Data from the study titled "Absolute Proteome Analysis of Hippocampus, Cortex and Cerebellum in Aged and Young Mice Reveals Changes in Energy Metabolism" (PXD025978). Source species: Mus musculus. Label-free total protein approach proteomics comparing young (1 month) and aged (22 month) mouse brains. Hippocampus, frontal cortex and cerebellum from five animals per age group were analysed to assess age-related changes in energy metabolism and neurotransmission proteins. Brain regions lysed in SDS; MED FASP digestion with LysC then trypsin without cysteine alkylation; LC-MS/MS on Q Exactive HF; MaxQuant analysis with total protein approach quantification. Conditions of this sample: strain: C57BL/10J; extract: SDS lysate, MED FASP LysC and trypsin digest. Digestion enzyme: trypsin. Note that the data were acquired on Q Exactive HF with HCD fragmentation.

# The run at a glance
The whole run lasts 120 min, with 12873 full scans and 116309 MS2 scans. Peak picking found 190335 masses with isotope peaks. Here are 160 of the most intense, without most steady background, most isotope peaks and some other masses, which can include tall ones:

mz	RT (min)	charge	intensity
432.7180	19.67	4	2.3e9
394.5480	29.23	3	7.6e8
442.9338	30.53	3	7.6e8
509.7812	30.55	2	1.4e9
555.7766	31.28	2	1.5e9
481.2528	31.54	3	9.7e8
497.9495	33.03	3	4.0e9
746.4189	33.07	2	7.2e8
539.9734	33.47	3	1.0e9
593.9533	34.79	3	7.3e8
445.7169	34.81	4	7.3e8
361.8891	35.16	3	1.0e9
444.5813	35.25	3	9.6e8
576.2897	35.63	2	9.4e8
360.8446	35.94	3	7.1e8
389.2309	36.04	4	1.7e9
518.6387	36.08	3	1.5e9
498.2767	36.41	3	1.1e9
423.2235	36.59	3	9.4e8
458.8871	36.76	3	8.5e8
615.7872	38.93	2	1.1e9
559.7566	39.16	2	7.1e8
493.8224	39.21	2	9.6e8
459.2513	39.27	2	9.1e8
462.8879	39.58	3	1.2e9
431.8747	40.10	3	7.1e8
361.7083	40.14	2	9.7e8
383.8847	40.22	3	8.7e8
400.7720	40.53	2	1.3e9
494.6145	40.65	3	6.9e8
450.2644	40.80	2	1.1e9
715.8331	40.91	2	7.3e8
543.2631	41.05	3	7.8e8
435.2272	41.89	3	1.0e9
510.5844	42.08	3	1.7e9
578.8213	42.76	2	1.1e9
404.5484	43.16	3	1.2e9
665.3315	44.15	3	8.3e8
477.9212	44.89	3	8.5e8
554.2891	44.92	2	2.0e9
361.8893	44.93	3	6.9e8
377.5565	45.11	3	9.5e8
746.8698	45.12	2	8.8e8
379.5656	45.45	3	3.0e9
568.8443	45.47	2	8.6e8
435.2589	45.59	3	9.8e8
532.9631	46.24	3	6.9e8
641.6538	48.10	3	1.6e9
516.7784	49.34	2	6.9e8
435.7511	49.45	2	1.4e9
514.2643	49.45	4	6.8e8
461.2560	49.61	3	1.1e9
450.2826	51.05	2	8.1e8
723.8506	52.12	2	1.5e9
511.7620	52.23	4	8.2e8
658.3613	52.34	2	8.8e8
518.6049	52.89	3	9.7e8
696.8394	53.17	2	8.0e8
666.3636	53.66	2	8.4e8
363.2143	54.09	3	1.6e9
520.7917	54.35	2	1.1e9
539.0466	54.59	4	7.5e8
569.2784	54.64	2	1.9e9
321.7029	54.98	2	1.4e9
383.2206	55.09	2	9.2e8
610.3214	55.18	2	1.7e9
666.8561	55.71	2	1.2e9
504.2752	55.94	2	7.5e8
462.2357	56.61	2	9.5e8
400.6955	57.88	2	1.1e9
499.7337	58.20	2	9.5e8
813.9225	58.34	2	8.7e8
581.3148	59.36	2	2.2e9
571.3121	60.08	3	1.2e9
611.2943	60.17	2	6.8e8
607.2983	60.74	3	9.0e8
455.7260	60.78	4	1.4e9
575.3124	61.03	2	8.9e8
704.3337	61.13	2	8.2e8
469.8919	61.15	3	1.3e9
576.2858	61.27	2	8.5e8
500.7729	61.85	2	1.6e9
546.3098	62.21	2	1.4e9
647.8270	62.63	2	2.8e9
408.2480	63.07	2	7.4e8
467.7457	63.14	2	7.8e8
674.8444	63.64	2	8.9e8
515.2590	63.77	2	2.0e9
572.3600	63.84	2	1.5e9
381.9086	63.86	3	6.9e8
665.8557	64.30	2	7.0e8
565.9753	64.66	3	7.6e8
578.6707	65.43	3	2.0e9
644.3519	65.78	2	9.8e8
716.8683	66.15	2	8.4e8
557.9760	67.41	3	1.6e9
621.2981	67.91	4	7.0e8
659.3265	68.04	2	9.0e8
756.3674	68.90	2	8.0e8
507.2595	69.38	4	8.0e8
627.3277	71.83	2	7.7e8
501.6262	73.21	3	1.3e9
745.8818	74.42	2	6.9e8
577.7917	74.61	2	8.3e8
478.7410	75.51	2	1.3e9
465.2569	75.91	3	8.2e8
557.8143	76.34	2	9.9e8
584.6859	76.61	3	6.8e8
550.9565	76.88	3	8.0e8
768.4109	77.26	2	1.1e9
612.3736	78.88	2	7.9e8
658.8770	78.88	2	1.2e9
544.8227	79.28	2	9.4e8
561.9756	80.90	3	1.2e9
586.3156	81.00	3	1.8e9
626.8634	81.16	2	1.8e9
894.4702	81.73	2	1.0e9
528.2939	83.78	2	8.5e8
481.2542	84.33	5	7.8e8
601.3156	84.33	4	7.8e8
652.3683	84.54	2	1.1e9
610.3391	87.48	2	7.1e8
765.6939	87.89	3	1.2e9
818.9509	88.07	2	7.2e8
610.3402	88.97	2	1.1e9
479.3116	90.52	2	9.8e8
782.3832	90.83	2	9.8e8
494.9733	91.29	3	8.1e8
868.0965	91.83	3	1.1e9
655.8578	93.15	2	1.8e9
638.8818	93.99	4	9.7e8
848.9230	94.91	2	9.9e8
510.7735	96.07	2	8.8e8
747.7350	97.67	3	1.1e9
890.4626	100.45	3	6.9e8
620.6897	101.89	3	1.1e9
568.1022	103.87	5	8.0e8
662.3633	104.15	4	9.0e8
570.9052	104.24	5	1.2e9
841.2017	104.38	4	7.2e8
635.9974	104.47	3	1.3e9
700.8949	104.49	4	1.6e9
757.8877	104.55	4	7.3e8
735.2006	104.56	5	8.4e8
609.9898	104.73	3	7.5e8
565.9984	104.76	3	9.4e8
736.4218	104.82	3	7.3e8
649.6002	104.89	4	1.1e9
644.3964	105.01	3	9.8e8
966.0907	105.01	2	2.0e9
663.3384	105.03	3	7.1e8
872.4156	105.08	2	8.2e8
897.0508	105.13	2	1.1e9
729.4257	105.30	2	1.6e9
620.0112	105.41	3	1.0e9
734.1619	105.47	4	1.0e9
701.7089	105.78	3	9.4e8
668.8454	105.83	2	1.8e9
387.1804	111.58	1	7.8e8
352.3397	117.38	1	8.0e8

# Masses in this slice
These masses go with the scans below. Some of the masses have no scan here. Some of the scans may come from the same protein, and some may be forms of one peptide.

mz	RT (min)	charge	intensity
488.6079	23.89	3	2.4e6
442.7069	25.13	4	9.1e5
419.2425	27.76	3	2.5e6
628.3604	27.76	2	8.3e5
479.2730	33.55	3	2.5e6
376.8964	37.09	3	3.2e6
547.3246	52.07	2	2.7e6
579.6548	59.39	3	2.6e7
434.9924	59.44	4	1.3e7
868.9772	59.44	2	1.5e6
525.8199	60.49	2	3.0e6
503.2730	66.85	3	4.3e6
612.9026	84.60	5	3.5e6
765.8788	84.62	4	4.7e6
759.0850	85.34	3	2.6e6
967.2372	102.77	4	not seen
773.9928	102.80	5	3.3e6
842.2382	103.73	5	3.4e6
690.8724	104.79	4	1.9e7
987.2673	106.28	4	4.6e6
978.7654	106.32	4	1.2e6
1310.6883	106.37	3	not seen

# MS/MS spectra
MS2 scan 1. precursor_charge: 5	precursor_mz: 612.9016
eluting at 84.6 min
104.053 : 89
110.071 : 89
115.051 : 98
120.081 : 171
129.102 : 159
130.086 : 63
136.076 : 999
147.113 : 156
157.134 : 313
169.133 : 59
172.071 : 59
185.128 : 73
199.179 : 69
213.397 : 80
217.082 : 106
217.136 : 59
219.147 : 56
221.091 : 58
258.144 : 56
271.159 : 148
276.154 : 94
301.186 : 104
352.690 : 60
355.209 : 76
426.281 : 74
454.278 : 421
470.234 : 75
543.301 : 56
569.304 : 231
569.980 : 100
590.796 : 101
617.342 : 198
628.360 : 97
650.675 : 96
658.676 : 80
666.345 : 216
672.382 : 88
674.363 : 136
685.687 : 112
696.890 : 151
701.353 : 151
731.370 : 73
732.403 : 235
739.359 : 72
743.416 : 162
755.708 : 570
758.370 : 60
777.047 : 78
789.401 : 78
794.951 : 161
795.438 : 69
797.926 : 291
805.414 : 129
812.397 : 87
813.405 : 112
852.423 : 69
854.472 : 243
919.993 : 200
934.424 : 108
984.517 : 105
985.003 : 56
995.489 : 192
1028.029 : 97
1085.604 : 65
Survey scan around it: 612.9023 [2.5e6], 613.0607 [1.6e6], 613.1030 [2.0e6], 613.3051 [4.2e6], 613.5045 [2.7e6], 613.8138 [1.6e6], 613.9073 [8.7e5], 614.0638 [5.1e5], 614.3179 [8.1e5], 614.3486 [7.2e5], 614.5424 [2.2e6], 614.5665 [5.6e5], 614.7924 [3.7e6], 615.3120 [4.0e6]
What it could be:
1) DPRTVYGGGCSEMLMAHAVTQLANRTPGK | 99%
Source protein: T-complex protein 1 subunit beta (Cct2, P80314)
Identified fragments: 136.076 -> Y immonium; 454.278 -> internal PRTV; 157.134 -> internal LA-CO; 797.926 -> y15²⁺; 854.472 -> y16²⁺; 732.403 -> y14²⁺; 569.304 -> b5; 919.993 -> y17²⁺; 617.342 -> internal PRTVY; 743.416 -> y7; 129.102 -> y1-H2O; 147.113 -> y1; 696.890 -> y13²⁺; 271.159 -> y5-NH3²⁺; 674.363 -> internal PRTVYG; 685.687 -> y19³⁺; 217.082 -> internal SE; 984.517 -> y18²⁺; 301.186 -> y3; 569.980 -> y16³⁺; 115.051 -> internal GG; 628.360 -> y12²⁺; 1028.029 -> y19²⁺; 276.154 -> b5-H2O²⁺; 110.071 -> H immonium; 104.053 -> M immonium; 672.382 -> y6; 789.401 -> b7; 777.047 -> y23³⁺; 355.209 -> internal PRT; 470.234 -> b4; 185.128 -> internal LA; 1085.604 -> y10; 130.086 -> y1-NH3; 172.071 -> internal GGG; 221.091 -> internal YG; 543.301 -> y10²⁺

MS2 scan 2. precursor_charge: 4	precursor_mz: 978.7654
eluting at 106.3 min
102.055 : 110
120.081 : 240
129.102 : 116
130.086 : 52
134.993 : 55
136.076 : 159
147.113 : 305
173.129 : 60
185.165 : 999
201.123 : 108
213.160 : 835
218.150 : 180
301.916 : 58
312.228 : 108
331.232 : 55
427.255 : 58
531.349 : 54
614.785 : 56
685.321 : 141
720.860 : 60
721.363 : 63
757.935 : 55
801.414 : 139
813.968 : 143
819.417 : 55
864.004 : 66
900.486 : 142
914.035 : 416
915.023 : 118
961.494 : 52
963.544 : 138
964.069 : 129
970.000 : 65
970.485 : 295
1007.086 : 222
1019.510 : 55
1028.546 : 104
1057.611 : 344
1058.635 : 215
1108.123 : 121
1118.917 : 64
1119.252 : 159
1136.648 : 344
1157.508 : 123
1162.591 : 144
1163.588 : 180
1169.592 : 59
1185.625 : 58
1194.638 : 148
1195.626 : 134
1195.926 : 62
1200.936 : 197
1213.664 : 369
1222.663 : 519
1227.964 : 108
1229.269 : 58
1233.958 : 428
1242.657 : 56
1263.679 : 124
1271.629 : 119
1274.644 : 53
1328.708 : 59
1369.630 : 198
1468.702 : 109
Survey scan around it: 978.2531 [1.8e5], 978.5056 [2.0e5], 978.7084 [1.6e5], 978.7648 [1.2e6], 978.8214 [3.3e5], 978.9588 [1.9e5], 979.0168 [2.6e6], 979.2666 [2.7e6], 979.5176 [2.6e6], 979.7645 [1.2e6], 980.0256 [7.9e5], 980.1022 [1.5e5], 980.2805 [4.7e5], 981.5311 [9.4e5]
What it could be:
1) VLVDMSRVQD[-18.0106]DEVGDGTTSVTVLAAELLREAESLIAK | 40%
2) VLVDMSRVQDD[-18.0106]EVGDGTTSVTVLAAELLREAESLIAK | 40%
3) VLVDMSRVQDDE[-18.0106]VGDGTTSVTVLAAELLREAESLIAK | 10%
Source protein: T-complex protein 1 subunit beta (Cct2, P80314)
Identified fragments under the best match: 185.165 -> a2; 213.160 -> b2; 1222.663 -> y24²⁺; 1233.958 -> y35³⁺; 914.035 -> y17²⁺; 1213.664 -> y24-H2O²⁺; 1057.611 -> y20²⁺; 1136.648 -> y22²⁺; 147.113 -> y1; 1007.086 -> y19²⁺; 1369.630 -> b12; 1200.936 -> y34³⁺; 218.150 -> y2; 1119.252 -> y32³⁺+i; 1162.591 -> y33³⁺; 813.968 -> y15²⁺; 900.486 -> b8; 685.321 -> b12²⁺; 801.414 -> b7; 1263.679 -> y25-NH3²⁺; 1108.123 -> y21²⁺; 129.102 -> y1-H2O; 102.055 -> E immonium; 1468.702 -> b13; 201.123 -> y2-NH3; 312.228 -> b3; 1028.546 -> b9; 1118.917 -> y32³⁺; 1185.625 -> y23-NH3²⁺; 427.255 -> b4; 331.232 -> y3; 531.349 -> y5; 130.086 -> y1-NH3

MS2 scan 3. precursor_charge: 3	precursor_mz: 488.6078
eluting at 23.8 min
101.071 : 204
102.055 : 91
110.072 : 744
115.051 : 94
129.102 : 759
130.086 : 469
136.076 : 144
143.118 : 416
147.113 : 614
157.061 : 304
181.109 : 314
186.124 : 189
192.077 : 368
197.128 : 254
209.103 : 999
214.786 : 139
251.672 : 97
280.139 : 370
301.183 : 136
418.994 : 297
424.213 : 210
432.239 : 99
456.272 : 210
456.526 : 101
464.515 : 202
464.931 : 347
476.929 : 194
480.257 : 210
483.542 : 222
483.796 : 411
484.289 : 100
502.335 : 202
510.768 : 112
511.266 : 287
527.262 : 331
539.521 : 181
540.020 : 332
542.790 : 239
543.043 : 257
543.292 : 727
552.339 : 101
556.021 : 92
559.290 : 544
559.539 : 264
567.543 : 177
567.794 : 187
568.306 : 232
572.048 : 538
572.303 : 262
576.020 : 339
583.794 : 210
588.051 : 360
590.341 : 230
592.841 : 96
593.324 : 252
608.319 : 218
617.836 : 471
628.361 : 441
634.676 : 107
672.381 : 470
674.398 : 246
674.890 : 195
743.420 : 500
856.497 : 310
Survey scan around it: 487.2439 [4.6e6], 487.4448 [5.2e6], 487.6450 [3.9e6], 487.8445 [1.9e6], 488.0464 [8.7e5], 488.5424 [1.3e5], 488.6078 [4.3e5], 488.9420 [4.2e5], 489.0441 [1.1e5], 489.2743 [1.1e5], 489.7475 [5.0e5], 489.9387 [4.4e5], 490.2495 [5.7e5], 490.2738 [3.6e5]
Compared with scan 1, this peptide measures about 1596.67 Da lighter. Shared peaks include that scan's y1, y3, y6, y7 and y12²⁺.
What it could be:
1) AHAVTQLANRTPGK | 99%
Source protein: T-complex protein 1 subunit beta (Cct2, P80314)
Identified fragments: 209.103 -> b2; 129.102 -> y1-H2O; 110.072 -> H immonium; 147.113 -> y1; 743.420 -> y7; 672.381 -> y6; 130.086 -> y1-NH3; 628.361 -> y12²⁺; 280.139 -> b3; 464.931 -> y13³⁺; 181.109 -> a2; 856.497 -> y8; 608.319 -> b6; 480.257 -> b5; 101.071 -> Q immonium; 186.124 -> y2-H2O; 301.183 -> y3; 592.841 -> y11²⁺

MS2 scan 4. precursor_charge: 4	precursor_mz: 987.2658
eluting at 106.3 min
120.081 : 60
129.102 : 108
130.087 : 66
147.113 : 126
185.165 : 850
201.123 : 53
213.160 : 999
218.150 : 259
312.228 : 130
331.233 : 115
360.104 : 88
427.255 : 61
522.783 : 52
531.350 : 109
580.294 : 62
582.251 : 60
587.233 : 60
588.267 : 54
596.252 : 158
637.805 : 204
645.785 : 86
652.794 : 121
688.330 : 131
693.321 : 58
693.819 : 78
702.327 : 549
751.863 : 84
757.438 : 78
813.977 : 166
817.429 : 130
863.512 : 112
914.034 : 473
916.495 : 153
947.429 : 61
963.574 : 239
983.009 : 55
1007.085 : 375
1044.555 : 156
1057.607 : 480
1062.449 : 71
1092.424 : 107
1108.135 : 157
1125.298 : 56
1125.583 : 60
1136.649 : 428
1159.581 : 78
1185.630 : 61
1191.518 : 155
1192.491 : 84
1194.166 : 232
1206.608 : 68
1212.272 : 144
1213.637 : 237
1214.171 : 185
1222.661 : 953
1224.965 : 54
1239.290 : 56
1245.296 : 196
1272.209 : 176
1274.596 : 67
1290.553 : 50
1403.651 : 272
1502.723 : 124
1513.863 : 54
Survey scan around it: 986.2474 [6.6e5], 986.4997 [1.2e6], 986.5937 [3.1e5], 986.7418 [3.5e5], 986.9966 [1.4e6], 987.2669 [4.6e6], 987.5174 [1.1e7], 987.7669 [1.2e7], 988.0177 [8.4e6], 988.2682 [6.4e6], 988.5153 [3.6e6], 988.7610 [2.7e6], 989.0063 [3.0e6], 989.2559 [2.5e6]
What it could be:
1) VLVDM[+15.9949]SRVQDDEVGDGTTSVTVLAAELLREAESLIAK | 99%
Source protein: T-complex protein 1 subunit beta (Cct2, P80314)
Identified fragments: 213.160 -> b2; 1222.661 -> y24²⁺; 185.165 -> a2; 702.327 -> b12²⁺; 1057.607 -> y20²⁺; 914.034 -> y17²⁺; 1136.649 -> y22²⁺; 1007.085 -> y19²⁺; 1403.651 -> b12; 218.150 -> y2; 963.574 -> y18²⁺; 1194.166 -> y23²⁺; 637.805 -> b11²⁺; 1245.296 -> y35³⁺; 1214.171 -> y24-NH3²⁺; 1272.209 -> y25²⁺; 813.977 -> y15²⁺; 1108.135 -> y21²⁺; 1044.555 -> b9; 916.495 -> b8; 1212.272 -> y34³⁺; 312.228 -> b3; 817.429 -> b7; 147.113 -> y1; 1502.723 -> b13; 331.233 -> y3; 863.512 -> y16²⁺; 531.350 -> y5; 129.102 -> y1-H2O; 360.104 -> internal DDE; 751.863 -> b13²⁺; 1159.581 -> b10; 693.819 -> b12-NH3²⁺; 757.438 -> y14²⁺; 1274.596 -> b11; 130.087 -> y1-NH3; 580.294 -> b10²⁺; 1185.630 -> y23-NH3²⁺; 427.255 -> b4; 693.321 -> b12-H2O²⁺; 983.009 -> prec-NH3⁴⁺; 1513.863 -> y14; 201.123 -> y2-NH3; 522.783 -> b9²⁺

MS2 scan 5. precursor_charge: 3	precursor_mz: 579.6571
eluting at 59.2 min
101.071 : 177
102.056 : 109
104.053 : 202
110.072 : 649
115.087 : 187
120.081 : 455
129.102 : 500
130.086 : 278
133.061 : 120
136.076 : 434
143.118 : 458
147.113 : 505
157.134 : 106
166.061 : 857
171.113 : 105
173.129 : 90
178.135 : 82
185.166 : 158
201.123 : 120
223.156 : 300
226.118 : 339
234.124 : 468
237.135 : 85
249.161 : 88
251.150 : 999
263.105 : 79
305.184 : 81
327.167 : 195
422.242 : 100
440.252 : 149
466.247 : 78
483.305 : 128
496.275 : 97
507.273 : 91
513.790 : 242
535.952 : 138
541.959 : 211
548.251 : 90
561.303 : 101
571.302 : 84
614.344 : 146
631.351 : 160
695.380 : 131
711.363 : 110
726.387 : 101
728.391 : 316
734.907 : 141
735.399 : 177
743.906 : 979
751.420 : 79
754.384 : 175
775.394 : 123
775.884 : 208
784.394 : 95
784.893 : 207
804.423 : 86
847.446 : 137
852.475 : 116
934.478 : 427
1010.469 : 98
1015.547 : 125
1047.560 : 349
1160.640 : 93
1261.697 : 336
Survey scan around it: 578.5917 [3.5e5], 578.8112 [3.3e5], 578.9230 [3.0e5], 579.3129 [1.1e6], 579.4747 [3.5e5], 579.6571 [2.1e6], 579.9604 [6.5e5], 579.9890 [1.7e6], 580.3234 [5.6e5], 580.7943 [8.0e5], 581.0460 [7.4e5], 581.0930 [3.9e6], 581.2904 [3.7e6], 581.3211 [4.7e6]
What it could be:
1) IHPQTIISGWREATK | 99%
Source protein: T-complex protein 1 subunit beta (Cct2, P80314)
Identified fragments: 251.150 -> b2; 743.906 -> y13²⁺; 110.072 -> H immonium; 147.113 -> y1; 129.102 -> y1-H2O; 934.478 -> y8; 1047.560 -> y9; 1261.697 -> y11; 223.156 -> a2; 130.086 -> y1-NH3; 541.959 -> y14³⁺; 327.167 -> internal PQT; 101.071 -> Q immonium; 735.399 -> y13-NH3²⁺; 631.351 -> y11²⁺; 440.252 -> internal PQTI; 734.907 -> y13-H2O²⁺; 847.446 -> y7; 695.380 -> y12²⁺; 102.056 -> E immonium; 496.275 -> y13³⁺; 1160.640 -> y10

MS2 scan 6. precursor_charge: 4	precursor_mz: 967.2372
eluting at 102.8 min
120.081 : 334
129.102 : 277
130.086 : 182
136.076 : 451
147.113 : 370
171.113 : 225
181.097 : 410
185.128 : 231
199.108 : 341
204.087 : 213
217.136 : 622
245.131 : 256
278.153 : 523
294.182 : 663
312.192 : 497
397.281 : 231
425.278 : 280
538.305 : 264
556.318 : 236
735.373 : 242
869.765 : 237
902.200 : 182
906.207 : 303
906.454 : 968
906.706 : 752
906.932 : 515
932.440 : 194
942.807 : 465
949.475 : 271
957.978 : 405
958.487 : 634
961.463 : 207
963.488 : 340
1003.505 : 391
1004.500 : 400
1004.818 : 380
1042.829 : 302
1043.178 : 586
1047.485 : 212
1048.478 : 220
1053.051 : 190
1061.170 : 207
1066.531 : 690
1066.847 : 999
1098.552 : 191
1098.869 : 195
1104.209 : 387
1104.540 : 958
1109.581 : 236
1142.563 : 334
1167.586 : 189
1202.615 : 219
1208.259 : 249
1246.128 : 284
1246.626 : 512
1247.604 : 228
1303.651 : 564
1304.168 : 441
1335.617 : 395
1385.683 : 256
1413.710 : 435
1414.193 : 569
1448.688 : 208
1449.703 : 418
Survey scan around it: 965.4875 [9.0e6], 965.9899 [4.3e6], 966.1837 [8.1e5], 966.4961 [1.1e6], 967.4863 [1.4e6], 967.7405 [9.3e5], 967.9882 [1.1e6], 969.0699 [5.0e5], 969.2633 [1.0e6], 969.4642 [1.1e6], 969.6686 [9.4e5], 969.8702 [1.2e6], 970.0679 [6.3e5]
What it could be:
1) MLPTIIADNAGYDSADLVAQLRAAHSEGHITAGLDMK | 90%
Source protein: T-complex protein 1 subunit beta (Cct2, P80314)
Identified fragments: 906.454 -> y35⁴⁺+i; 1104.540 -> y32³⁺+i; 906.706 -> y35⁴⁺+2i; 1066.531 -> y31³⁺; 294.182 -> internal LPT-H2O; 217.136 -> a2; 1303.651 -> y25²⁺; 278.153 -> y2; 1246.626 -> y24²⁺+i; 312.192 -> internal LPT; 942.807 -> y27³⁺; 136.076 -> Y immonium; 1413.710 -> y27²⁺; 1449.703 -> y14-NH3; 1004.500 -> y29³⁺; 1003.505 -> y19²⁺; 1104.209 -> y32³⁺; 147.113 -> y1; 906.207 -> y35⁴⁺; 1042.829 -> y30³⁺; 1246.128 -> y24²⁺; 425.278 -> internal LPTI; 129.102 -> y1-H2O; 538.305 -> b5-H2O; 245.131 -> b2; 735.373 -> y7; 556.318 -> b5; 1109.581 -> y21²⁺; 1202.615 -> y23²⁺; 1448.688 -> y14-H2O; 1053.051 -> y20²⁺; 130.086 -> y1-NH3

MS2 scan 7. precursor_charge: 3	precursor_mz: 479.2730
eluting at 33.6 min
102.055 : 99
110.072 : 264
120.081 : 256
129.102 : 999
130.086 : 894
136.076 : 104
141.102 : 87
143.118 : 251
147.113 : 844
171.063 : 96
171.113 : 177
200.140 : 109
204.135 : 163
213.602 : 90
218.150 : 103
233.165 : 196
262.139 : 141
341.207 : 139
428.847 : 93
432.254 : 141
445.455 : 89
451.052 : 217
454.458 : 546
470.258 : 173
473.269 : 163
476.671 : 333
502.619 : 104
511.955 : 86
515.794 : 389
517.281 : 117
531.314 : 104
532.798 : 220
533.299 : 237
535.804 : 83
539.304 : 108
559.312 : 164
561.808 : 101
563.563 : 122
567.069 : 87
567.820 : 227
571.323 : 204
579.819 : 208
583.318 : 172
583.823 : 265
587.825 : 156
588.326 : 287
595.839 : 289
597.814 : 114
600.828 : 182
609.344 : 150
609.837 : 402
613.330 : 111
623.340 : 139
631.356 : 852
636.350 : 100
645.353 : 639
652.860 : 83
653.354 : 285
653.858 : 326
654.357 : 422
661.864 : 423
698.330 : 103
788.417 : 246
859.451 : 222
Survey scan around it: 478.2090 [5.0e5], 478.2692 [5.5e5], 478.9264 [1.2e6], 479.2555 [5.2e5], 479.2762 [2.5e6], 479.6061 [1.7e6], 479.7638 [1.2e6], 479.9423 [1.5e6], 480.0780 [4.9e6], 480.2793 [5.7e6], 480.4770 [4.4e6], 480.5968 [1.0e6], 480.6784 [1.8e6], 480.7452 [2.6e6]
What it could be:
1) IFGSRVRVDSTAK | 99%
Source protein: T-complex protein 1 subunit beta (Cct2, P80314)
Identified fragments: 129.102 -> y1-H2O; 130.086 -> y1-NH3; 147.113 -> y1; 645.353 -> b12²⁺; 661.864 -> y12²⁺; 654.357 -> y12-NH3²⁺+2i; 609.837 -> b11²⁺; 515.794 -> b9²⁺; 653.858 -> y12-NH3²⁺+i; 588.326 -> y11²⁺; 653.354 -> y12-NH3²⁺; 120.081 -> F immonium; 579.819 -> y11-NH3²⁺; 233.165 -> a2; 600.828 -> b11-H2O²⁺; 559.312 -> b10²⁺; 473.269 -> prec-H2O³⁺; 200.140 -> y2-H2O; 218.150 -> y2; 636.350 -> b12-H2O²⁺; 652.860 -> y12-H2O²⁺

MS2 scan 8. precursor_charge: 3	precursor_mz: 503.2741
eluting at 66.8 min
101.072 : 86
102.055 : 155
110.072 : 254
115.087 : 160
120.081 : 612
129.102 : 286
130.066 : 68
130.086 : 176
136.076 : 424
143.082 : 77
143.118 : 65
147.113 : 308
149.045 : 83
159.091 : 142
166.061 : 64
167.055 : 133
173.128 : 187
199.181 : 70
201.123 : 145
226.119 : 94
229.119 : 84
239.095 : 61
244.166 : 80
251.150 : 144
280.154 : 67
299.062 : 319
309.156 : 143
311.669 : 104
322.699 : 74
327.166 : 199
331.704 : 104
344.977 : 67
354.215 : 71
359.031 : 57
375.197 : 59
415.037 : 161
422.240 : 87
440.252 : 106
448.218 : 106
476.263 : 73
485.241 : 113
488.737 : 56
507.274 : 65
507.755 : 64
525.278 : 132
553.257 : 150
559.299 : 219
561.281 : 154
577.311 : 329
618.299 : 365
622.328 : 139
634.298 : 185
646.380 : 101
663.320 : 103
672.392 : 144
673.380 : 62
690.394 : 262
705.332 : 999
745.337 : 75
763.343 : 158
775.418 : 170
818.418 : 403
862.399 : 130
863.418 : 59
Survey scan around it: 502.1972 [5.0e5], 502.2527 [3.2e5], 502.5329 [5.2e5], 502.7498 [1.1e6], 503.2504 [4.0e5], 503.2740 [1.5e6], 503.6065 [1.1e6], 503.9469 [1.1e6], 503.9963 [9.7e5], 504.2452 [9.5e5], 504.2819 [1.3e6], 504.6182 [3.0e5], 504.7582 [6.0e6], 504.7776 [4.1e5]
Compared with scan 5, this peptide measures about 229.15 Da lighter. Recurring here: that scan's b2. Shifted by that mass: that scan's y7 to 618.299 (y5 here), y8 to 705.332 (y6 here), y9 to 818.418 (y7 here).
What it could be:
1) IHPQTIISGWREA | 99%
Source protein: T-complex protein 1 subunit beta (Cct2, P80314)
Identified fragments: 705.332 -> y6; 818.418 -> y7; 618.299 -> y5; 577.311 -> b5; 690.394 -> b6; 110.072 -> H immonium; 559.299 -> b5-H2O; 327.166 -> internal PQT; 102.055 -> E immonium; 561.281 -> y4; 672.392 -> b6-H2O; 251.150 -> b2; 309.156 -> internal PQT-H2O; 159.091 -> W immonium; 440.252 -> internal PQTI; 101.072 -> Q immonium; 476.263 -> b4; 280.154 -> b5-H2O²⁺; 375.197 -> y3

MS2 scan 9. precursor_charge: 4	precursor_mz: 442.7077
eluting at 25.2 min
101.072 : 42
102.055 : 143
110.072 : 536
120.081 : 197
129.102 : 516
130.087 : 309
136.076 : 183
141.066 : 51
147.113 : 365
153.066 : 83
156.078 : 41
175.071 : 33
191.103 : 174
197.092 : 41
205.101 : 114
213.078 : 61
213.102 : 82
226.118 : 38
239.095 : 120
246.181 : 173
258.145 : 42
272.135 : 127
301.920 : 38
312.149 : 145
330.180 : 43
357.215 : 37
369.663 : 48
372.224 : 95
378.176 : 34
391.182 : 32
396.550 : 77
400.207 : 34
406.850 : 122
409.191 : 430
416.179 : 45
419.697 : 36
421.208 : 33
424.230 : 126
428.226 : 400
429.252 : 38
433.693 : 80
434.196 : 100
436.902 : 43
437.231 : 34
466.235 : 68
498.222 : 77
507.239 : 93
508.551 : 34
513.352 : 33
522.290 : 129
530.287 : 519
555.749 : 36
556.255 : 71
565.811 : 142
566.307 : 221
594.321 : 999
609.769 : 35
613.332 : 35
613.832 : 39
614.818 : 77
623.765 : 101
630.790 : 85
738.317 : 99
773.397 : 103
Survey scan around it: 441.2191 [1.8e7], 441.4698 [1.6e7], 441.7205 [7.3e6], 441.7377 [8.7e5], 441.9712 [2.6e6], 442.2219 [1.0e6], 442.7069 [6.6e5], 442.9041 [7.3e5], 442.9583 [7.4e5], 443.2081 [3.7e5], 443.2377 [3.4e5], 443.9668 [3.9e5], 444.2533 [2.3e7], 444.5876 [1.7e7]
What it could be:
1) RDHVDDQEGGHFEVK | 99%
Source protein: Microfibrillar-associated protein 3-like (Mfap3l, Q9D3X9)
Identified fragments: 110.072 -> H immonium; 129.102 -> y1-H2O; 409.191 -> b3; 147.113 -> y1; 130.087 -> y1-NH3; 120.081 -> F immonium; 246.181 -> y2; 312.149 -> b5²⁺; 102.055 -> E immonium; 522.290 -> y4; 272.135 -> b2; 205.101 -> b3²⁺; 773.397 -> y7; 623.765 -> b11²⁺; 738.317 -> b6; 507.239 -> y9-NH3²⁺; 433.693 -> b7²⁺; 369.663 -> b6²⁺; 416.179 -> b11³⁺; 330.180 -> y5²⁺; 101.072 -> Q immonium; 357.215 -> y3-H2O; 391.182 -> b3-H2O

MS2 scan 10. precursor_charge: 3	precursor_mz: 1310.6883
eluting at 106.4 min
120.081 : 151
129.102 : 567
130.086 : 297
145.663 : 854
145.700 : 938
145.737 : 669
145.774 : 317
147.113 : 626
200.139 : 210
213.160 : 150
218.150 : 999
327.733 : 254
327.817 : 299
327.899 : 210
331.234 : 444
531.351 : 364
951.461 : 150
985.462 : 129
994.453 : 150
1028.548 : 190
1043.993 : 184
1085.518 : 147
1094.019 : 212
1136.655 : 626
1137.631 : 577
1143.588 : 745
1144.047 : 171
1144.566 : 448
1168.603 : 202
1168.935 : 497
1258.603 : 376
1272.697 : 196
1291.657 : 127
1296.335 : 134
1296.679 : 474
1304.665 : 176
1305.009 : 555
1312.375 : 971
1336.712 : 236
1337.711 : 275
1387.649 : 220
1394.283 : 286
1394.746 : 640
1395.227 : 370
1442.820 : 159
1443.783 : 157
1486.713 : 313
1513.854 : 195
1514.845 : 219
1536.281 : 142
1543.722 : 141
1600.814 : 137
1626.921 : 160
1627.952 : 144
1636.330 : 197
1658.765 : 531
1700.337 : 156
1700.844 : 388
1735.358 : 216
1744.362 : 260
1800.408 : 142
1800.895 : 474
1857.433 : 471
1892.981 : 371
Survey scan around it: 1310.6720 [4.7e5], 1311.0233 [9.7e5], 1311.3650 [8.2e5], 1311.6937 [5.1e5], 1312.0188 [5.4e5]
Relative to scan 4, this peptide measures about 15.99 Da lighter. The peaks in common include that scan's b2, y1, y2, y3, y5, y14 and y22²⁺. Shifted by that mass: that scan's b9 to 1028.548, b10 to 1143.588, b11 to 1258.603, b12 to 1387.649, b13 to 1486.713.
What it could be:
1) VLVDMSRVQDDEVGDGTTSVTVLAAELLREAESLIAK | 90%
Source protein: T-complex protein 1 subunit beta (Cct2, P80314)
Identified fragments: 218.150 -> y2; 1143.588 -> b10; 147.113 -> y1; 1136.655 -> y22²⁺; 129.102 -> y1-H2O; 1305.009 -> prec-NH3³⁺; 1658.765 -> b15; 1800.895 -> y34-H2O²⁺; 331.234 -> y3; 1700.844 -> b32²⁺+i; 1258.603 -> b11; 531.351 -> y5; 1486.713 -> b13; 130.086 -> y1-NH3; 1336.712 -> y26²⁺; 1387.649 -> b12; 1514.845 -> y14+i; 1735.358 -> b33-NH3²⁺; 1094.019 -> b21-H2O²⁺; 200.139 -> y2-H2O; 1513.854 -> y14; 1028.548 -> b9; 1043.993 -> b20-NH3²⁺; 1304.665 -> prec-H2O³⁺; 1144.047 -> b22-NH3²⁺; 1626.921 -> y15; 1442.820 -> y13; 1700.337 -> b32²⁺; 213.160 -> b2; 994.453 -> b19-NH3²⁺; 1800.408 -> b34²⁺; 1543.722 -> b14

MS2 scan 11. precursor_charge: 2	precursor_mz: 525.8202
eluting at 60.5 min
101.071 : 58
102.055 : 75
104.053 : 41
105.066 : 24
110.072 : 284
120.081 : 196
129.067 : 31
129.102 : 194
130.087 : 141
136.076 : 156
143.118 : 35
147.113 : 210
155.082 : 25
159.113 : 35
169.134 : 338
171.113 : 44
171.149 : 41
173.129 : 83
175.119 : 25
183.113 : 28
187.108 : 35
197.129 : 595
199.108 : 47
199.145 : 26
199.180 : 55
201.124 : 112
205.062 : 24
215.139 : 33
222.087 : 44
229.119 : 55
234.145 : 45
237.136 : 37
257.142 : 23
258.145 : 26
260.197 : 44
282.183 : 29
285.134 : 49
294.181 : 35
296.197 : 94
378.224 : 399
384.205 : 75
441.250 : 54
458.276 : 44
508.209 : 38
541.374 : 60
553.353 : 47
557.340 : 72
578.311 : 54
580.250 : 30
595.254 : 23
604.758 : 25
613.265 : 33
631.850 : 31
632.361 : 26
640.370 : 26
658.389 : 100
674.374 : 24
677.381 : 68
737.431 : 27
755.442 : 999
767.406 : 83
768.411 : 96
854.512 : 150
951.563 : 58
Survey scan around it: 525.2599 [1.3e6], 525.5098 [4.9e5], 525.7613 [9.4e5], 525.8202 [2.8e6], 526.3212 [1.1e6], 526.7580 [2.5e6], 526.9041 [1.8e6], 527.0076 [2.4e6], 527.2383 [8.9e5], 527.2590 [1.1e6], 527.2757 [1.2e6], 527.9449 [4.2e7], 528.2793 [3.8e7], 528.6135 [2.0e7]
What it could be:
1) VPVPTVVRPS | 99%
Source protein: Formin-like protein 1 (Fmnl1, Q9JL26)
Identified fragments: 755.442 -> y7; 197.129 -> b2; 378.224 -> y7²⁺; 169.134 -> a2; 854.512 -> y8; 201.124 -> internal TV; 658.389 -> y6; 296.197 -> b3; 173.129 -> internal TV-CO; 557.340 -> y5; 951.563 -> y9; 441.250 -> y4-NH3; 199.108 -> internal PT; 458.276 -> y4; 171.113 -> internal PT-CO; 171.149 -> internal VV-CO; 294.181 -> internal PVP; 183.113 -> internal TV-H2O; 737.431 -> y7-H2O; 199.145 -> internal VV

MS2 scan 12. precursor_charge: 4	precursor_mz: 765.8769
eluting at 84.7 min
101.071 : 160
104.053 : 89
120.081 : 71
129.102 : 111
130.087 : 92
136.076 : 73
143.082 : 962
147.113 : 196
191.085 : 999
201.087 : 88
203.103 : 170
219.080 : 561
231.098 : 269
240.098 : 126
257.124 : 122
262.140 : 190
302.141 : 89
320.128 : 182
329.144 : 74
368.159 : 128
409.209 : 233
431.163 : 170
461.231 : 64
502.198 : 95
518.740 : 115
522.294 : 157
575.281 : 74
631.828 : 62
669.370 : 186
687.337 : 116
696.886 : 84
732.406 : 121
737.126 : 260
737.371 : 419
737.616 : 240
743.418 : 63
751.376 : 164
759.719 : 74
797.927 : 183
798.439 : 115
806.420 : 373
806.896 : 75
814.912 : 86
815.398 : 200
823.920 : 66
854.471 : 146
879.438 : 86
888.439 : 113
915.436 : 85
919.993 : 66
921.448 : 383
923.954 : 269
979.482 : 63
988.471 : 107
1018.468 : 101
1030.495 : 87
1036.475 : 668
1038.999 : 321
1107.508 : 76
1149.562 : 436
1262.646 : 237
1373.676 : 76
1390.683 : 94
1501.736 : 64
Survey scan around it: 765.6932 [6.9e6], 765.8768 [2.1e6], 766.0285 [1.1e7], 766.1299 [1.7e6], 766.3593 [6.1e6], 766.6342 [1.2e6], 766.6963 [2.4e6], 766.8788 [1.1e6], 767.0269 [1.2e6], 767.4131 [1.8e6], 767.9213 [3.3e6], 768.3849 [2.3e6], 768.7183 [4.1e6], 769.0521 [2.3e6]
Same neutral mass as scan 1, in a different charge state and at about the same time. Shared peaks include scan 1's y1, y7, y13²⁺, y14²⁺, y15²⁺, y16²⁺ and y17²⁺.
What it could be:
1) DPRTVYGGGCSEMLMAHAVTQLANRTPGK | 90%
Source protein: T-complex protein 1 subunit beta (Cct2, P80314)
Identified fragments: 147.113 -> y1; 797.927 -> y15²⁺; 101.071 -> Q immonium; 854.471 -> y16²⁺; 732.406 -> y14²⁺; 129.102 -> y1-H2O; 130.087 -> y1-NH3; 104.053 -> M immonium; 696.886 -> y13²⁺; 136.076 -> Y immonium; 919.993 -> y17²⁺; 743.418 -> y7

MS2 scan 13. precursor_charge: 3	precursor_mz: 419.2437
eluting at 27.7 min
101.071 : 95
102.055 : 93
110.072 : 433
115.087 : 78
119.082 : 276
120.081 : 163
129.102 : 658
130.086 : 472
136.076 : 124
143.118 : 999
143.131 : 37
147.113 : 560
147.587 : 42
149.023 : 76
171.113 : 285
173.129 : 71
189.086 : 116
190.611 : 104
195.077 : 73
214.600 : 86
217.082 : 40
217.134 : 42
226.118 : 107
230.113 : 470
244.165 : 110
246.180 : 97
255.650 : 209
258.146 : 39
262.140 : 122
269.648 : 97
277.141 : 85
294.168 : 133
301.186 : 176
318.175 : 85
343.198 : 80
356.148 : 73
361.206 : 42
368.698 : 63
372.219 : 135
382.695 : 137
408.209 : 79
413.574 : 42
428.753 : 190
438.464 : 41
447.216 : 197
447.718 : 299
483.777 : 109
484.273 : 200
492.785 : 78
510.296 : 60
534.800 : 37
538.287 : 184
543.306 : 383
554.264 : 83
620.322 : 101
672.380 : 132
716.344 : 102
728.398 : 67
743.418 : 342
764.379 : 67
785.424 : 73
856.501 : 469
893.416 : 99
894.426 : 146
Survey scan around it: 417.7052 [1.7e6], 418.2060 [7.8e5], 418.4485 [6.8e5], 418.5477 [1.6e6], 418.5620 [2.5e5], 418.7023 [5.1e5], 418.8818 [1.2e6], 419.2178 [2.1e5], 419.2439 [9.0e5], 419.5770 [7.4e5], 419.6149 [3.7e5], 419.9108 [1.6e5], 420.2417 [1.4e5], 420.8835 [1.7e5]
Compared with scan 3, the neutral mass is about 208.09 Da lighter. Recurring here: that scan's y1, y3, y6, y7 and y8.
What it could be:
1) AVTQLANRTPGK | 99%
Source protein: T-complex protein 1 subunit beta (Cct2, P80314)
Identified fragments: 143.118 -> a2; 129.102 -> y1-H2O; 147.113 -> y1; 130.086 -> y1-NH3; 230.113 -> internal TQ; 856.501 -> y8; 543.306 -> y10²⁺; 743.418 -> y7; 171.113 -> b2; 484.273 -> y9-NH3²⁺; 428.753 -> y8²⁺; 301.186 -> y3; 672.380 -> y6; 244.165 -> a3; 483.777 -> y9-H2O²⁺; 101.071 -> Q immonium; 343.198 -> internal TQL; 492.785 -> y9²⁺; 534.800 -> y10-NH3²⁺

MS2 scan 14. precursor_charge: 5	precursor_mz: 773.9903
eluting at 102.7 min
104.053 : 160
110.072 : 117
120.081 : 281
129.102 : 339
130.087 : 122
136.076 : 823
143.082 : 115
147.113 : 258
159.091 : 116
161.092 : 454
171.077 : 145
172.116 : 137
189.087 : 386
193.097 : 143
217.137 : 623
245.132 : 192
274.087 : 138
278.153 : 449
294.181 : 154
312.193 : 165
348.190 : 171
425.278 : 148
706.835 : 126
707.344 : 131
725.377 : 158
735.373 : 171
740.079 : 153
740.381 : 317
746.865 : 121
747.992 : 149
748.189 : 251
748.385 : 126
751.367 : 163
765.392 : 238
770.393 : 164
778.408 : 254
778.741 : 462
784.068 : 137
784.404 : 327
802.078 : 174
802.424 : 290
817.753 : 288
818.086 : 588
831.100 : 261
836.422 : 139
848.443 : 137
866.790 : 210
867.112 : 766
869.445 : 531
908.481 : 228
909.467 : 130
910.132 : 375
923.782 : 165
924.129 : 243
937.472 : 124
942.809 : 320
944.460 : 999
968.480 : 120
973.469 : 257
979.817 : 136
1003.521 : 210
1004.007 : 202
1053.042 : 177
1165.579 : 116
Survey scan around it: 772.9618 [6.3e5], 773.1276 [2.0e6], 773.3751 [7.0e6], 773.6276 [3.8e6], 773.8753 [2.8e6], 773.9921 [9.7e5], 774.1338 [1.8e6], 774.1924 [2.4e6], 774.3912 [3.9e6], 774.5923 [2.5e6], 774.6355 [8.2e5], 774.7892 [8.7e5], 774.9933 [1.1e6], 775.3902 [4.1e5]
The same neutral mass as scan 6, in a different charge state and at about the same time. Shared peaks include scan 6's b2, y1, y2, y7, y19²⁺, y20²⁺ and y27³⁺.
What it could be:
1) MLPTIIADNAGYDSADLVAQLRAAHSEGHITAGLDMK | 90%
Source protein: T-complex protein 1 subunit beta (Cct2, P80314)
Identified fragments: 136.076 -> Y immonium; 217.137 -> a2; 869.445 -> y25³⁺; 778.741 -> y22³⁺+i; 278.153 -> y2; 129.102 -> y1-H2O; 942.809 -> y27³⁺; 831.100 -> y24³⁺; 147.113 -> y1; 778.408 -> y22³⁺; 1003.521 -> y19²⁺; 245.132 -> b2; 1053.042 -> y20²⁺; 802.078 -> y23³⁺; 348.190 -> y10³⁺; 735.373 -> y7; 923.782 -> y26³⁺; 312.193 -> internal LPT; 770.393 -> prec-H2O⁵⁺; 104.053 -> M immonium; 294.181 -> internal LPT-H2O; 425.278 -> internal LPTI; 848.443 -> y8; 130.087 -> y1-NH3; 968.480 -> y9-NH3; 110.072 -> H immonium

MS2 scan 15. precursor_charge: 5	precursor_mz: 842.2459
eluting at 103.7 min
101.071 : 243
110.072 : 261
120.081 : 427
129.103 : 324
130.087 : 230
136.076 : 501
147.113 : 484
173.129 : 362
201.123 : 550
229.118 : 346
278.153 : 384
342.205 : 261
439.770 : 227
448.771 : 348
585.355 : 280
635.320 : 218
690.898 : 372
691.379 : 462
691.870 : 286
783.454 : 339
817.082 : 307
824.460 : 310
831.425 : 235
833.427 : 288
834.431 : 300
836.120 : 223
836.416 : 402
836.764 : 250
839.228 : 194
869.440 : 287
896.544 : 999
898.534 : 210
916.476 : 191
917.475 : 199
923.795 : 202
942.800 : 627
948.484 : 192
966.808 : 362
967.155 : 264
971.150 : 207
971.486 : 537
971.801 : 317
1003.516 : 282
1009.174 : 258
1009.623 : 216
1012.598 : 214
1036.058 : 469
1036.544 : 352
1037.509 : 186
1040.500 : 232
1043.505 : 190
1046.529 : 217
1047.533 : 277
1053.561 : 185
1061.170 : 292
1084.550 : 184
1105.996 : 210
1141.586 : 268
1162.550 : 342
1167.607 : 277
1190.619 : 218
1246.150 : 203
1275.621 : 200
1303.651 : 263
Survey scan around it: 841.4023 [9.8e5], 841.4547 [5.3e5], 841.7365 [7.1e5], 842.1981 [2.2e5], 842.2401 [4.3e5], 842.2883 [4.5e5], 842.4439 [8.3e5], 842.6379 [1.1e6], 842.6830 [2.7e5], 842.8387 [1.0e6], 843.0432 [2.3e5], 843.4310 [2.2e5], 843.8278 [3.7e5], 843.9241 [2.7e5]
What it could be:
1) ALRMLPTIIADNAGYDSADLVAQLRAAHSEGHITAGLDMK via the M+1 peak | 70%
2) ALRMLPTIIADN[+0.9840]AGYDSADLVAQLRAAHSEGHITAGLDMK | 20%
Source protein: T-complex protein 1 subunit beta (Cct2, P80314)
Identified fragments under the best match: 896.544 -> b8; 942.800 -> y27³⁺; 136.076 -> Y immonium; 147.113 -> y1; 278.153 -> y2; 448.771 -> b8²⁺; 783.454 -> b7; 129.103 -> y1-H2O; 869.440 -> y25³⁺; 1003.516 -> y19²⁺; 585.355 -> b5; 1303.651 -> y25²⁺; 110.072 -> H immonium; 101.071 -> Q immonium; 831.425 -> y8-NH3; 130.087 -> y1-NH3; 439.770 -> b8-H2O²⁺; 1009.623 -> b9; 1246.150 -> y24²⁺; 923.795 -> y26³⁺

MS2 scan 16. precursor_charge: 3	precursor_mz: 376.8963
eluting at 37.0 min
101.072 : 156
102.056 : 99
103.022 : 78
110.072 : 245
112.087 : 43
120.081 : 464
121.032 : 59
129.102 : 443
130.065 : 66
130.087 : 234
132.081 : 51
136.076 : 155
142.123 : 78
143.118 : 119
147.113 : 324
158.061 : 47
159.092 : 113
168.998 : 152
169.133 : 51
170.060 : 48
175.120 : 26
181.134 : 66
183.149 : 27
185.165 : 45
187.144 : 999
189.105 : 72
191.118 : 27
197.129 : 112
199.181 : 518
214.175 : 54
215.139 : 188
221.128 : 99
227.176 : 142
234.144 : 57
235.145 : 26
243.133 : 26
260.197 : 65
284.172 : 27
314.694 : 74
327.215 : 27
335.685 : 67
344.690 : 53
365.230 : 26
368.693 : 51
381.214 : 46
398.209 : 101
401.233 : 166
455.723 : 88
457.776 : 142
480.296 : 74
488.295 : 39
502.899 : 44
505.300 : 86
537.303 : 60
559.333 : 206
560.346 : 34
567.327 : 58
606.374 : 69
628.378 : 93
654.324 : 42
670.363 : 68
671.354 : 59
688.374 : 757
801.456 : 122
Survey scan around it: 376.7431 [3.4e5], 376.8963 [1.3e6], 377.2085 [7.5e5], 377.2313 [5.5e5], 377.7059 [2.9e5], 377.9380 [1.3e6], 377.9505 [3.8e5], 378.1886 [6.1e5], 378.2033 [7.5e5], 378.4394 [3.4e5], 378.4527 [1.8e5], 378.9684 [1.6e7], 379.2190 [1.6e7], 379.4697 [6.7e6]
What it could be:
1) TILIEANRAK | 99%
Source protein: Formin-like protein 1 (Fmnl1, Q9JL26)
Identified fragments: 187.144 -> a2; 688.374 -> y6; 199.181 -> internal IL-CO; 129.102 -> y1-H2O; 147.113 -> y1; 130.087 -> y1-NH3; 559.333 -> y5; 215.139 -> b2; 401.233 -> y7²⁺; 457.776 -> y8²⁺; 227.176 -> internal IL; 801.456 -> y7; 197.129 -> b2-H2O; 102.056 -> E immonium; 670.363 -> y6-H2O; 335.685 -> y6-H2O²⁺; 671.354 -> y6-NH3; 344.690 -> y6²⁺; 112.087 -> R-NH3 immonium; 488.295 -> y4; 243.133 -> internal IE

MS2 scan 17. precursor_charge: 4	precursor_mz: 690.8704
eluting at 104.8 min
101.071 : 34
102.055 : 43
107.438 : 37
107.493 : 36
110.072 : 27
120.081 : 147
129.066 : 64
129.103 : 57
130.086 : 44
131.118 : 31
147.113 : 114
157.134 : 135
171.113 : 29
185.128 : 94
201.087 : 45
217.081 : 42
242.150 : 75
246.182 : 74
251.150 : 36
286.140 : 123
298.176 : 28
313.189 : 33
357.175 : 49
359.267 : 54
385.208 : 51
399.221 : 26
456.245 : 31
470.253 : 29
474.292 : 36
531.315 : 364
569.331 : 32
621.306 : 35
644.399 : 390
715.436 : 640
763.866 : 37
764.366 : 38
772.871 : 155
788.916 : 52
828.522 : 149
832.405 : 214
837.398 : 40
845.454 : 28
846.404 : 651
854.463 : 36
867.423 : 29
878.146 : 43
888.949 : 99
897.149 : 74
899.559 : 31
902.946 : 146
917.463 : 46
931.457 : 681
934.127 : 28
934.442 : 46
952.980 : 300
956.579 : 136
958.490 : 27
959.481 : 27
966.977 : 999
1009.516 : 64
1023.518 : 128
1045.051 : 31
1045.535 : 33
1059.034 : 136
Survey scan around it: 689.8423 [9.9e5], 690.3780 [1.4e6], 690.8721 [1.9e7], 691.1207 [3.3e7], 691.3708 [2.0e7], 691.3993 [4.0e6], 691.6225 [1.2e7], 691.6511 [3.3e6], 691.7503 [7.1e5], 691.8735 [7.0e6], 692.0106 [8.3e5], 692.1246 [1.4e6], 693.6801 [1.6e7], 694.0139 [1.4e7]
What it could be:
1) AGADEERAETARLSSFIGAIAIGDLVK | 99%
Source protein: T-complex protein 1 subunit beta (Cct2, P80314)
Identified fragments: 966.977 -> b19²⁺; 931.457 -> b18²⁺; 846.404 -> b16²⁺; 715.436 -> y7; 644.399 -> y6; 531.315 -> y5; 772.871 -> b15²⁺; 828.522 -> y8; 120.081 -> F immonium; 902.946 -> b17²⁺; 956.579 -> y10; 1059.034 -> b21²⁺; 157.134 -> internal AI-CO; 1023.518 -> b20²⁺; 286.140 -> internal IGD; 147.113 -> y1; 185.128 -> internal AI; 242.150 -> internal IGA; 246.182 -> y2; 897.149 -> y26³⁺; 129.066 -> b2; 129.103 -> y1-H2O; 359.267 -> y3; 385.208 -> internal GDLV; 357.175 -> internal AIGD; 201.087 -> internal AE; 130.086 -> y1-NH3; 102.055 -> E immonium; 837.398 -> b16-H2O²⁺; 764.366 -> b15-H2O²⁺+i; 763.866 -> b15-H2O²⁺; 474.292 -> y4; 854.463 -> y24³⁺; 621.306 -> b18³⁺; 101.071 -> a2; 313.189 -> internal GAIA; 899.559 -> y9; 171.113 -> internal IG

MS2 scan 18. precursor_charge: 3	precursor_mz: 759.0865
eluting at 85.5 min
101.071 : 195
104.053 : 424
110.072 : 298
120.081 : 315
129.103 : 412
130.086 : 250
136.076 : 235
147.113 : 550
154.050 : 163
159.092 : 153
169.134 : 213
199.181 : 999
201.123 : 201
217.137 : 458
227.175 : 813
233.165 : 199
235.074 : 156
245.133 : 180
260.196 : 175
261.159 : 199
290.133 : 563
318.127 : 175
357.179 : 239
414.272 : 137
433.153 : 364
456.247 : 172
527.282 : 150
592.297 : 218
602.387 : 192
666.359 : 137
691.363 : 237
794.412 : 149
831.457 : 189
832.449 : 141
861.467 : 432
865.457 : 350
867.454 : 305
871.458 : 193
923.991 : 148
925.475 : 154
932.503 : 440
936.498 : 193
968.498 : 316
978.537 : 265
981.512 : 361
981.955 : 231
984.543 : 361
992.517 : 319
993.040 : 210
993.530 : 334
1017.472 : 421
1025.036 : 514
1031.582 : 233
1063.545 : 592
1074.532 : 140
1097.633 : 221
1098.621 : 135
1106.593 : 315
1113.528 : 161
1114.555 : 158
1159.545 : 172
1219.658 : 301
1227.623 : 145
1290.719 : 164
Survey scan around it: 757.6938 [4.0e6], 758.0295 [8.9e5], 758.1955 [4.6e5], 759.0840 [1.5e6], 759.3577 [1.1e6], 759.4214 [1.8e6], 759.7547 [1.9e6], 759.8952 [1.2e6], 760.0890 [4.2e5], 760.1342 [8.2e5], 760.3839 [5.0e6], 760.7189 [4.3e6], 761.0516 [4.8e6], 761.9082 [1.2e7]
What it could be:
1) ILLSSGRDAALM[+15.9949]VTNDGATILK | 90%
Source protein: T-complex protein 1 subunit beta (Cct2, P80314)
Identified fragments: 199.181 -> a2; 227.175 -> b2; 147.113 -> y1; 1025.036 -> y20²⁺; 932.503 -> y9; 104.053 -> M immonium; 129.103 -> y1-H2O; 984.543 -> b10; 968.498 -> y19²⁺; 130.086 -> y1-NH3; 1031.582 -> y10; 1097.633 -> b11; 993.040 -> y20-CH4SO²⁺; 936.498 -> y19-CH4SO²⁺; 602.387 -> y6; 831.457 -> y8; 260.196 -> y2
Another precursor seems to contribute: ADIGVAMGIVGSDVSK, 2+, precursor 759.90. Ions: 357.179 -> b4; 456.247 -> b5; 527.282 -> b6; 592.297 -> y6; 691.363 -> y7; 861.467 -> y9; 1063.545 -> y11

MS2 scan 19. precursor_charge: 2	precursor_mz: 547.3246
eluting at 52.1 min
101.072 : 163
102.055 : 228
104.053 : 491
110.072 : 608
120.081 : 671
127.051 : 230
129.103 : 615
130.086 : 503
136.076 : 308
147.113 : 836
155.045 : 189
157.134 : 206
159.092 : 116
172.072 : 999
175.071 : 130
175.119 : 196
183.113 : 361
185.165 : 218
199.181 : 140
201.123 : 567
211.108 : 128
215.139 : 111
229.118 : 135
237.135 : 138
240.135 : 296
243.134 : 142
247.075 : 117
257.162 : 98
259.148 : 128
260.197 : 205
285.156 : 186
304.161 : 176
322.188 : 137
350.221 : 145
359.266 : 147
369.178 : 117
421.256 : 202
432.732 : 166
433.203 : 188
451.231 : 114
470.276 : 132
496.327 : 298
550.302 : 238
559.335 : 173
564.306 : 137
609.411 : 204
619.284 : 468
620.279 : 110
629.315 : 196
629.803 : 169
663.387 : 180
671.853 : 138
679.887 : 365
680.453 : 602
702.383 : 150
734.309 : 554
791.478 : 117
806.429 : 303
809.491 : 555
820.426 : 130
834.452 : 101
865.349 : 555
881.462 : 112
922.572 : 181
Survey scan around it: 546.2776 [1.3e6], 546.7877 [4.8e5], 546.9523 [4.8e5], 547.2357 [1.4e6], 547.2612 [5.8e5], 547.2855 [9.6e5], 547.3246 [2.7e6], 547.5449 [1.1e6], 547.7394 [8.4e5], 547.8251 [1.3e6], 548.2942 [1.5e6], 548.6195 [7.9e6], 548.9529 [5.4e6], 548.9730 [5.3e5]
What it could be:
1) GNLEAIHVIK | 99%
Source protein: T-complex protein 1 subunit beta (Cct2, P80314)
Identified fragments: 172.072 -> b2; 147.113 -> y1; 129.103 -> y1-H2O; 110.072 -> H immonium; 680.453 -> y6; 809.491 -> y7; 130.086 -> y1-NH3; 496.327 -> y4; 102.055 -> E immonium; 260.197 -> y2; 609.411 -> y5; 421.256 -> internal AIHV; 155.045 -> b2-NH3; 285.156 -> b3; 922.572 -> y8; 359.266 -> y3; 350.221 -> internal IHV; 322.188 -> internal AIH; 791.478 -> y7-H2O; 451.231 -> internal EAIH; 834.452 -> b8; 257.162 -> a3

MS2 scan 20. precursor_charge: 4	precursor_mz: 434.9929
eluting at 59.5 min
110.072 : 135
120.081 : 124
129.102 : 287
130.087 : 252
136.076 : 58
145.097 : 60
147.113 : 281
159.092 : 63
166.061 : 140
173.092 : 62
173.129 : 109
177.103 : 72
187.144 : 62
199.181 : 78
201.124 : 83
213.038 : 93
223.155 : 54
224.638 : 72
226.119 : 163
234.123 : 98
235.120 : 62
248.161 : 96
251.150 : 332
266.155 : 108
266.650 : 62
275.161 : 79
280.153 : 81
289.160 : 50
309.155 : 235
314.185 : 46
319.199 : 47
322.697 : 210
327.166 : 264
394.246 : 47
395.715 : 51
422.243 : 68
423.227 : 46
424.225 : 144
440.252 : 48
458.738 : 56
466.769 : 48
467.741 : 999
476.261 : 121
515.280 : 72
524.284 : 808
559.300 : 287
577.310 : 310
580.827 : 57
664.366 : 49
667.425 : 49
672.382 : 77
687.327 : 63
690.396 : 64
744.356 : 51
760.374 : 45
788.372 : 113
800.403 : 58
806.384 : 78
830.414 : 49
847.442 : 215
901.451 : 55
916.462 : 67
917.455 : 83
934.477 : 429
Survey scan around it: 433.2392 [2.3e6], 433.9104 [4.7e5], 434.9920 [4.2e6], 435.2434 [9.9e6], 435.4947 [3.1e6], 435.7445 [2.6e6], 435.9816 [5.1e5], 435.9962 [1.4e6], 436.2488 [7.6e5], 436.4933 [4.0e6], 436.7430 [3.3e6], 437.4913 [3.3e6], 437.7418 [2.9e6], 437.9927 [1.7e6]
Same neutral mass as scan 5, at another charge and at about the same time. The peaks in common include scan 5's b2, y1, y7 and y8.
What it could be:
1) IHPQTIISGWREATK | 99%
Source protein: T-complex protein 1 subunit beta (Cct2, P80314)
Identified fragments: 467.741 -> y8²⁺; 524.284 -> y9²⁺; 934.477 -> y8; 251.150 -> b2; 577.310 -> b5; 559.300 -> b5-H2O; 129.102 -> y1-H2O; 147.113 -> y1; 327.166 -> internal PQT; 130.087 -> y1-NH3; 309.155 -> internal PQT-H2O; 847.442 -> y7; 226.119 -> internal PQ; 424.225 -> y7²⁺; 110.072 -> H immonium; 476.261 -> b4; 173.129 -> internal IS-CO; 248.161 -> y2; 201.124 -> internal IS; 917.455 -> y8-NH3; 280.153 -> b5-H2O²⁺; 672.382 -> b6-H2O; 515.280 -> y9-H2O²⁺; 916.462 -> y8-H2O; 690.396 -> b6; 159.092 -> W immonium; 173.092 -> internal AT; 235.120 -> internal HP; 145.097 -> internal AT-CO; 580.827 -> y10²⁺; 458.738 -> y8-H2O²⁺; 223.155 -> a2; 395.715 -> y6²⁺; 289.160 -> b5²⁺; 830.414 -> y7-NH3; 440.252 -> internal PQTI; 319.199 -> y3

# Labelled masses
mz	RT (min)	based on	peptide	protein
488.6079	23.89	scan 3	AHAVTQLANRTPGK	Cct2
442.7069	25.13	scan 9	RDHVDDQEGGHFEVK	Mfap3l
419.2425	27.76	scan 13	AVTQLANRTPGK	Cct2
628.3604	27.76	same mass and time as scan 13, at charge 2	AVTQLANRTPGK	Cct2
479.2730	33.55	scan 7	IFGSRVRVDSTAK	Cct2
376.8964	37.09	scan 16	TILIEANRAK	Fmnl1
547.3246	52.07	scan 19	GNLEAIHVIK	Cct2
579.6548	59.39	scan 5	IHPQTIISGWREATK	Cct2
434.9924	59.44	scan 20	IHPQTIISGWREATK	Cct2
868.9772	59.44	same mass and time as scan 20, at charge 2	IHPQTIISGWREATK	Cct2
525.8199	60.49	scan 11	VPVPTVVRPS	Fmnl1
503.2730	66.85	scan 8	IHPQTIISGWREA	Cct2
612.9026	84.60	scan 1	DPRTVYGGGCSEMLMAHAVTQLANRTPGK	Cct2
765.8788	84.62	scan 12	DPRTVYGGGCSEMLMAHAVTQLANRTPGK	Cct2
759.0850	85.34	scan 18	ILLSSGRDAALM[+15.9949]VTNDGATILK	Cct2
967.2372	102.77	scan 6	MLPTIIADNAGYDSADLVAQLRAAHSEGHITAGLDMK	Cct2
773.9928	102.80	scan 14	MLPTIIADNAGYDSADLVAQLRAAHSEGHITAGLDMK	Cct2
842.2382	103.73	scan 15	ALRMLPTIIADNAGYDSADLVAQLRAAHSEGHITAGLDMK via the M+1 peak (uncertain)	Cct2
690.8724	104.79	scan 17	AGADEERAETARLSSFIGAIAIGDLVK	Cct2
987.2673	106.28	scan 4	VLVDM[+15.9949]SRVQDDEVGDGTTSVTVLAAELLREAESLIAK	Cct2
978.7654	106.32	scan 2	VLVDMSRVQD[-18.0106]DEVGDGTTSVTVLAAELLREAESLIAK (site uncertain)	Cct2
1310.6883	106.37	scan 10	VLVDMSRVQDDEVGDGTTSVTVLAAELLREAESLIAK	Cct2

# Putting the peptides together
- Scans 1, 2, 3, 4, 5, 6, 7, 8, 10, 12, 13, 14, 15, 17, 18, 19 and 20: 12 peptides of T-complex protein 1 subunit beta (Cct2, P80314). These scans cover residues 14-40, 51-72, 83-119, 121-135, 194-203, 251-263, 403-431 and 442-481 of its 535 residues.
- Scans 11 and 16: 2 peptides of Formin-like protein 1 (Fmnl1, Q9JL26). These scans cover residues 464-473 and 702-711 of its 1094 residues.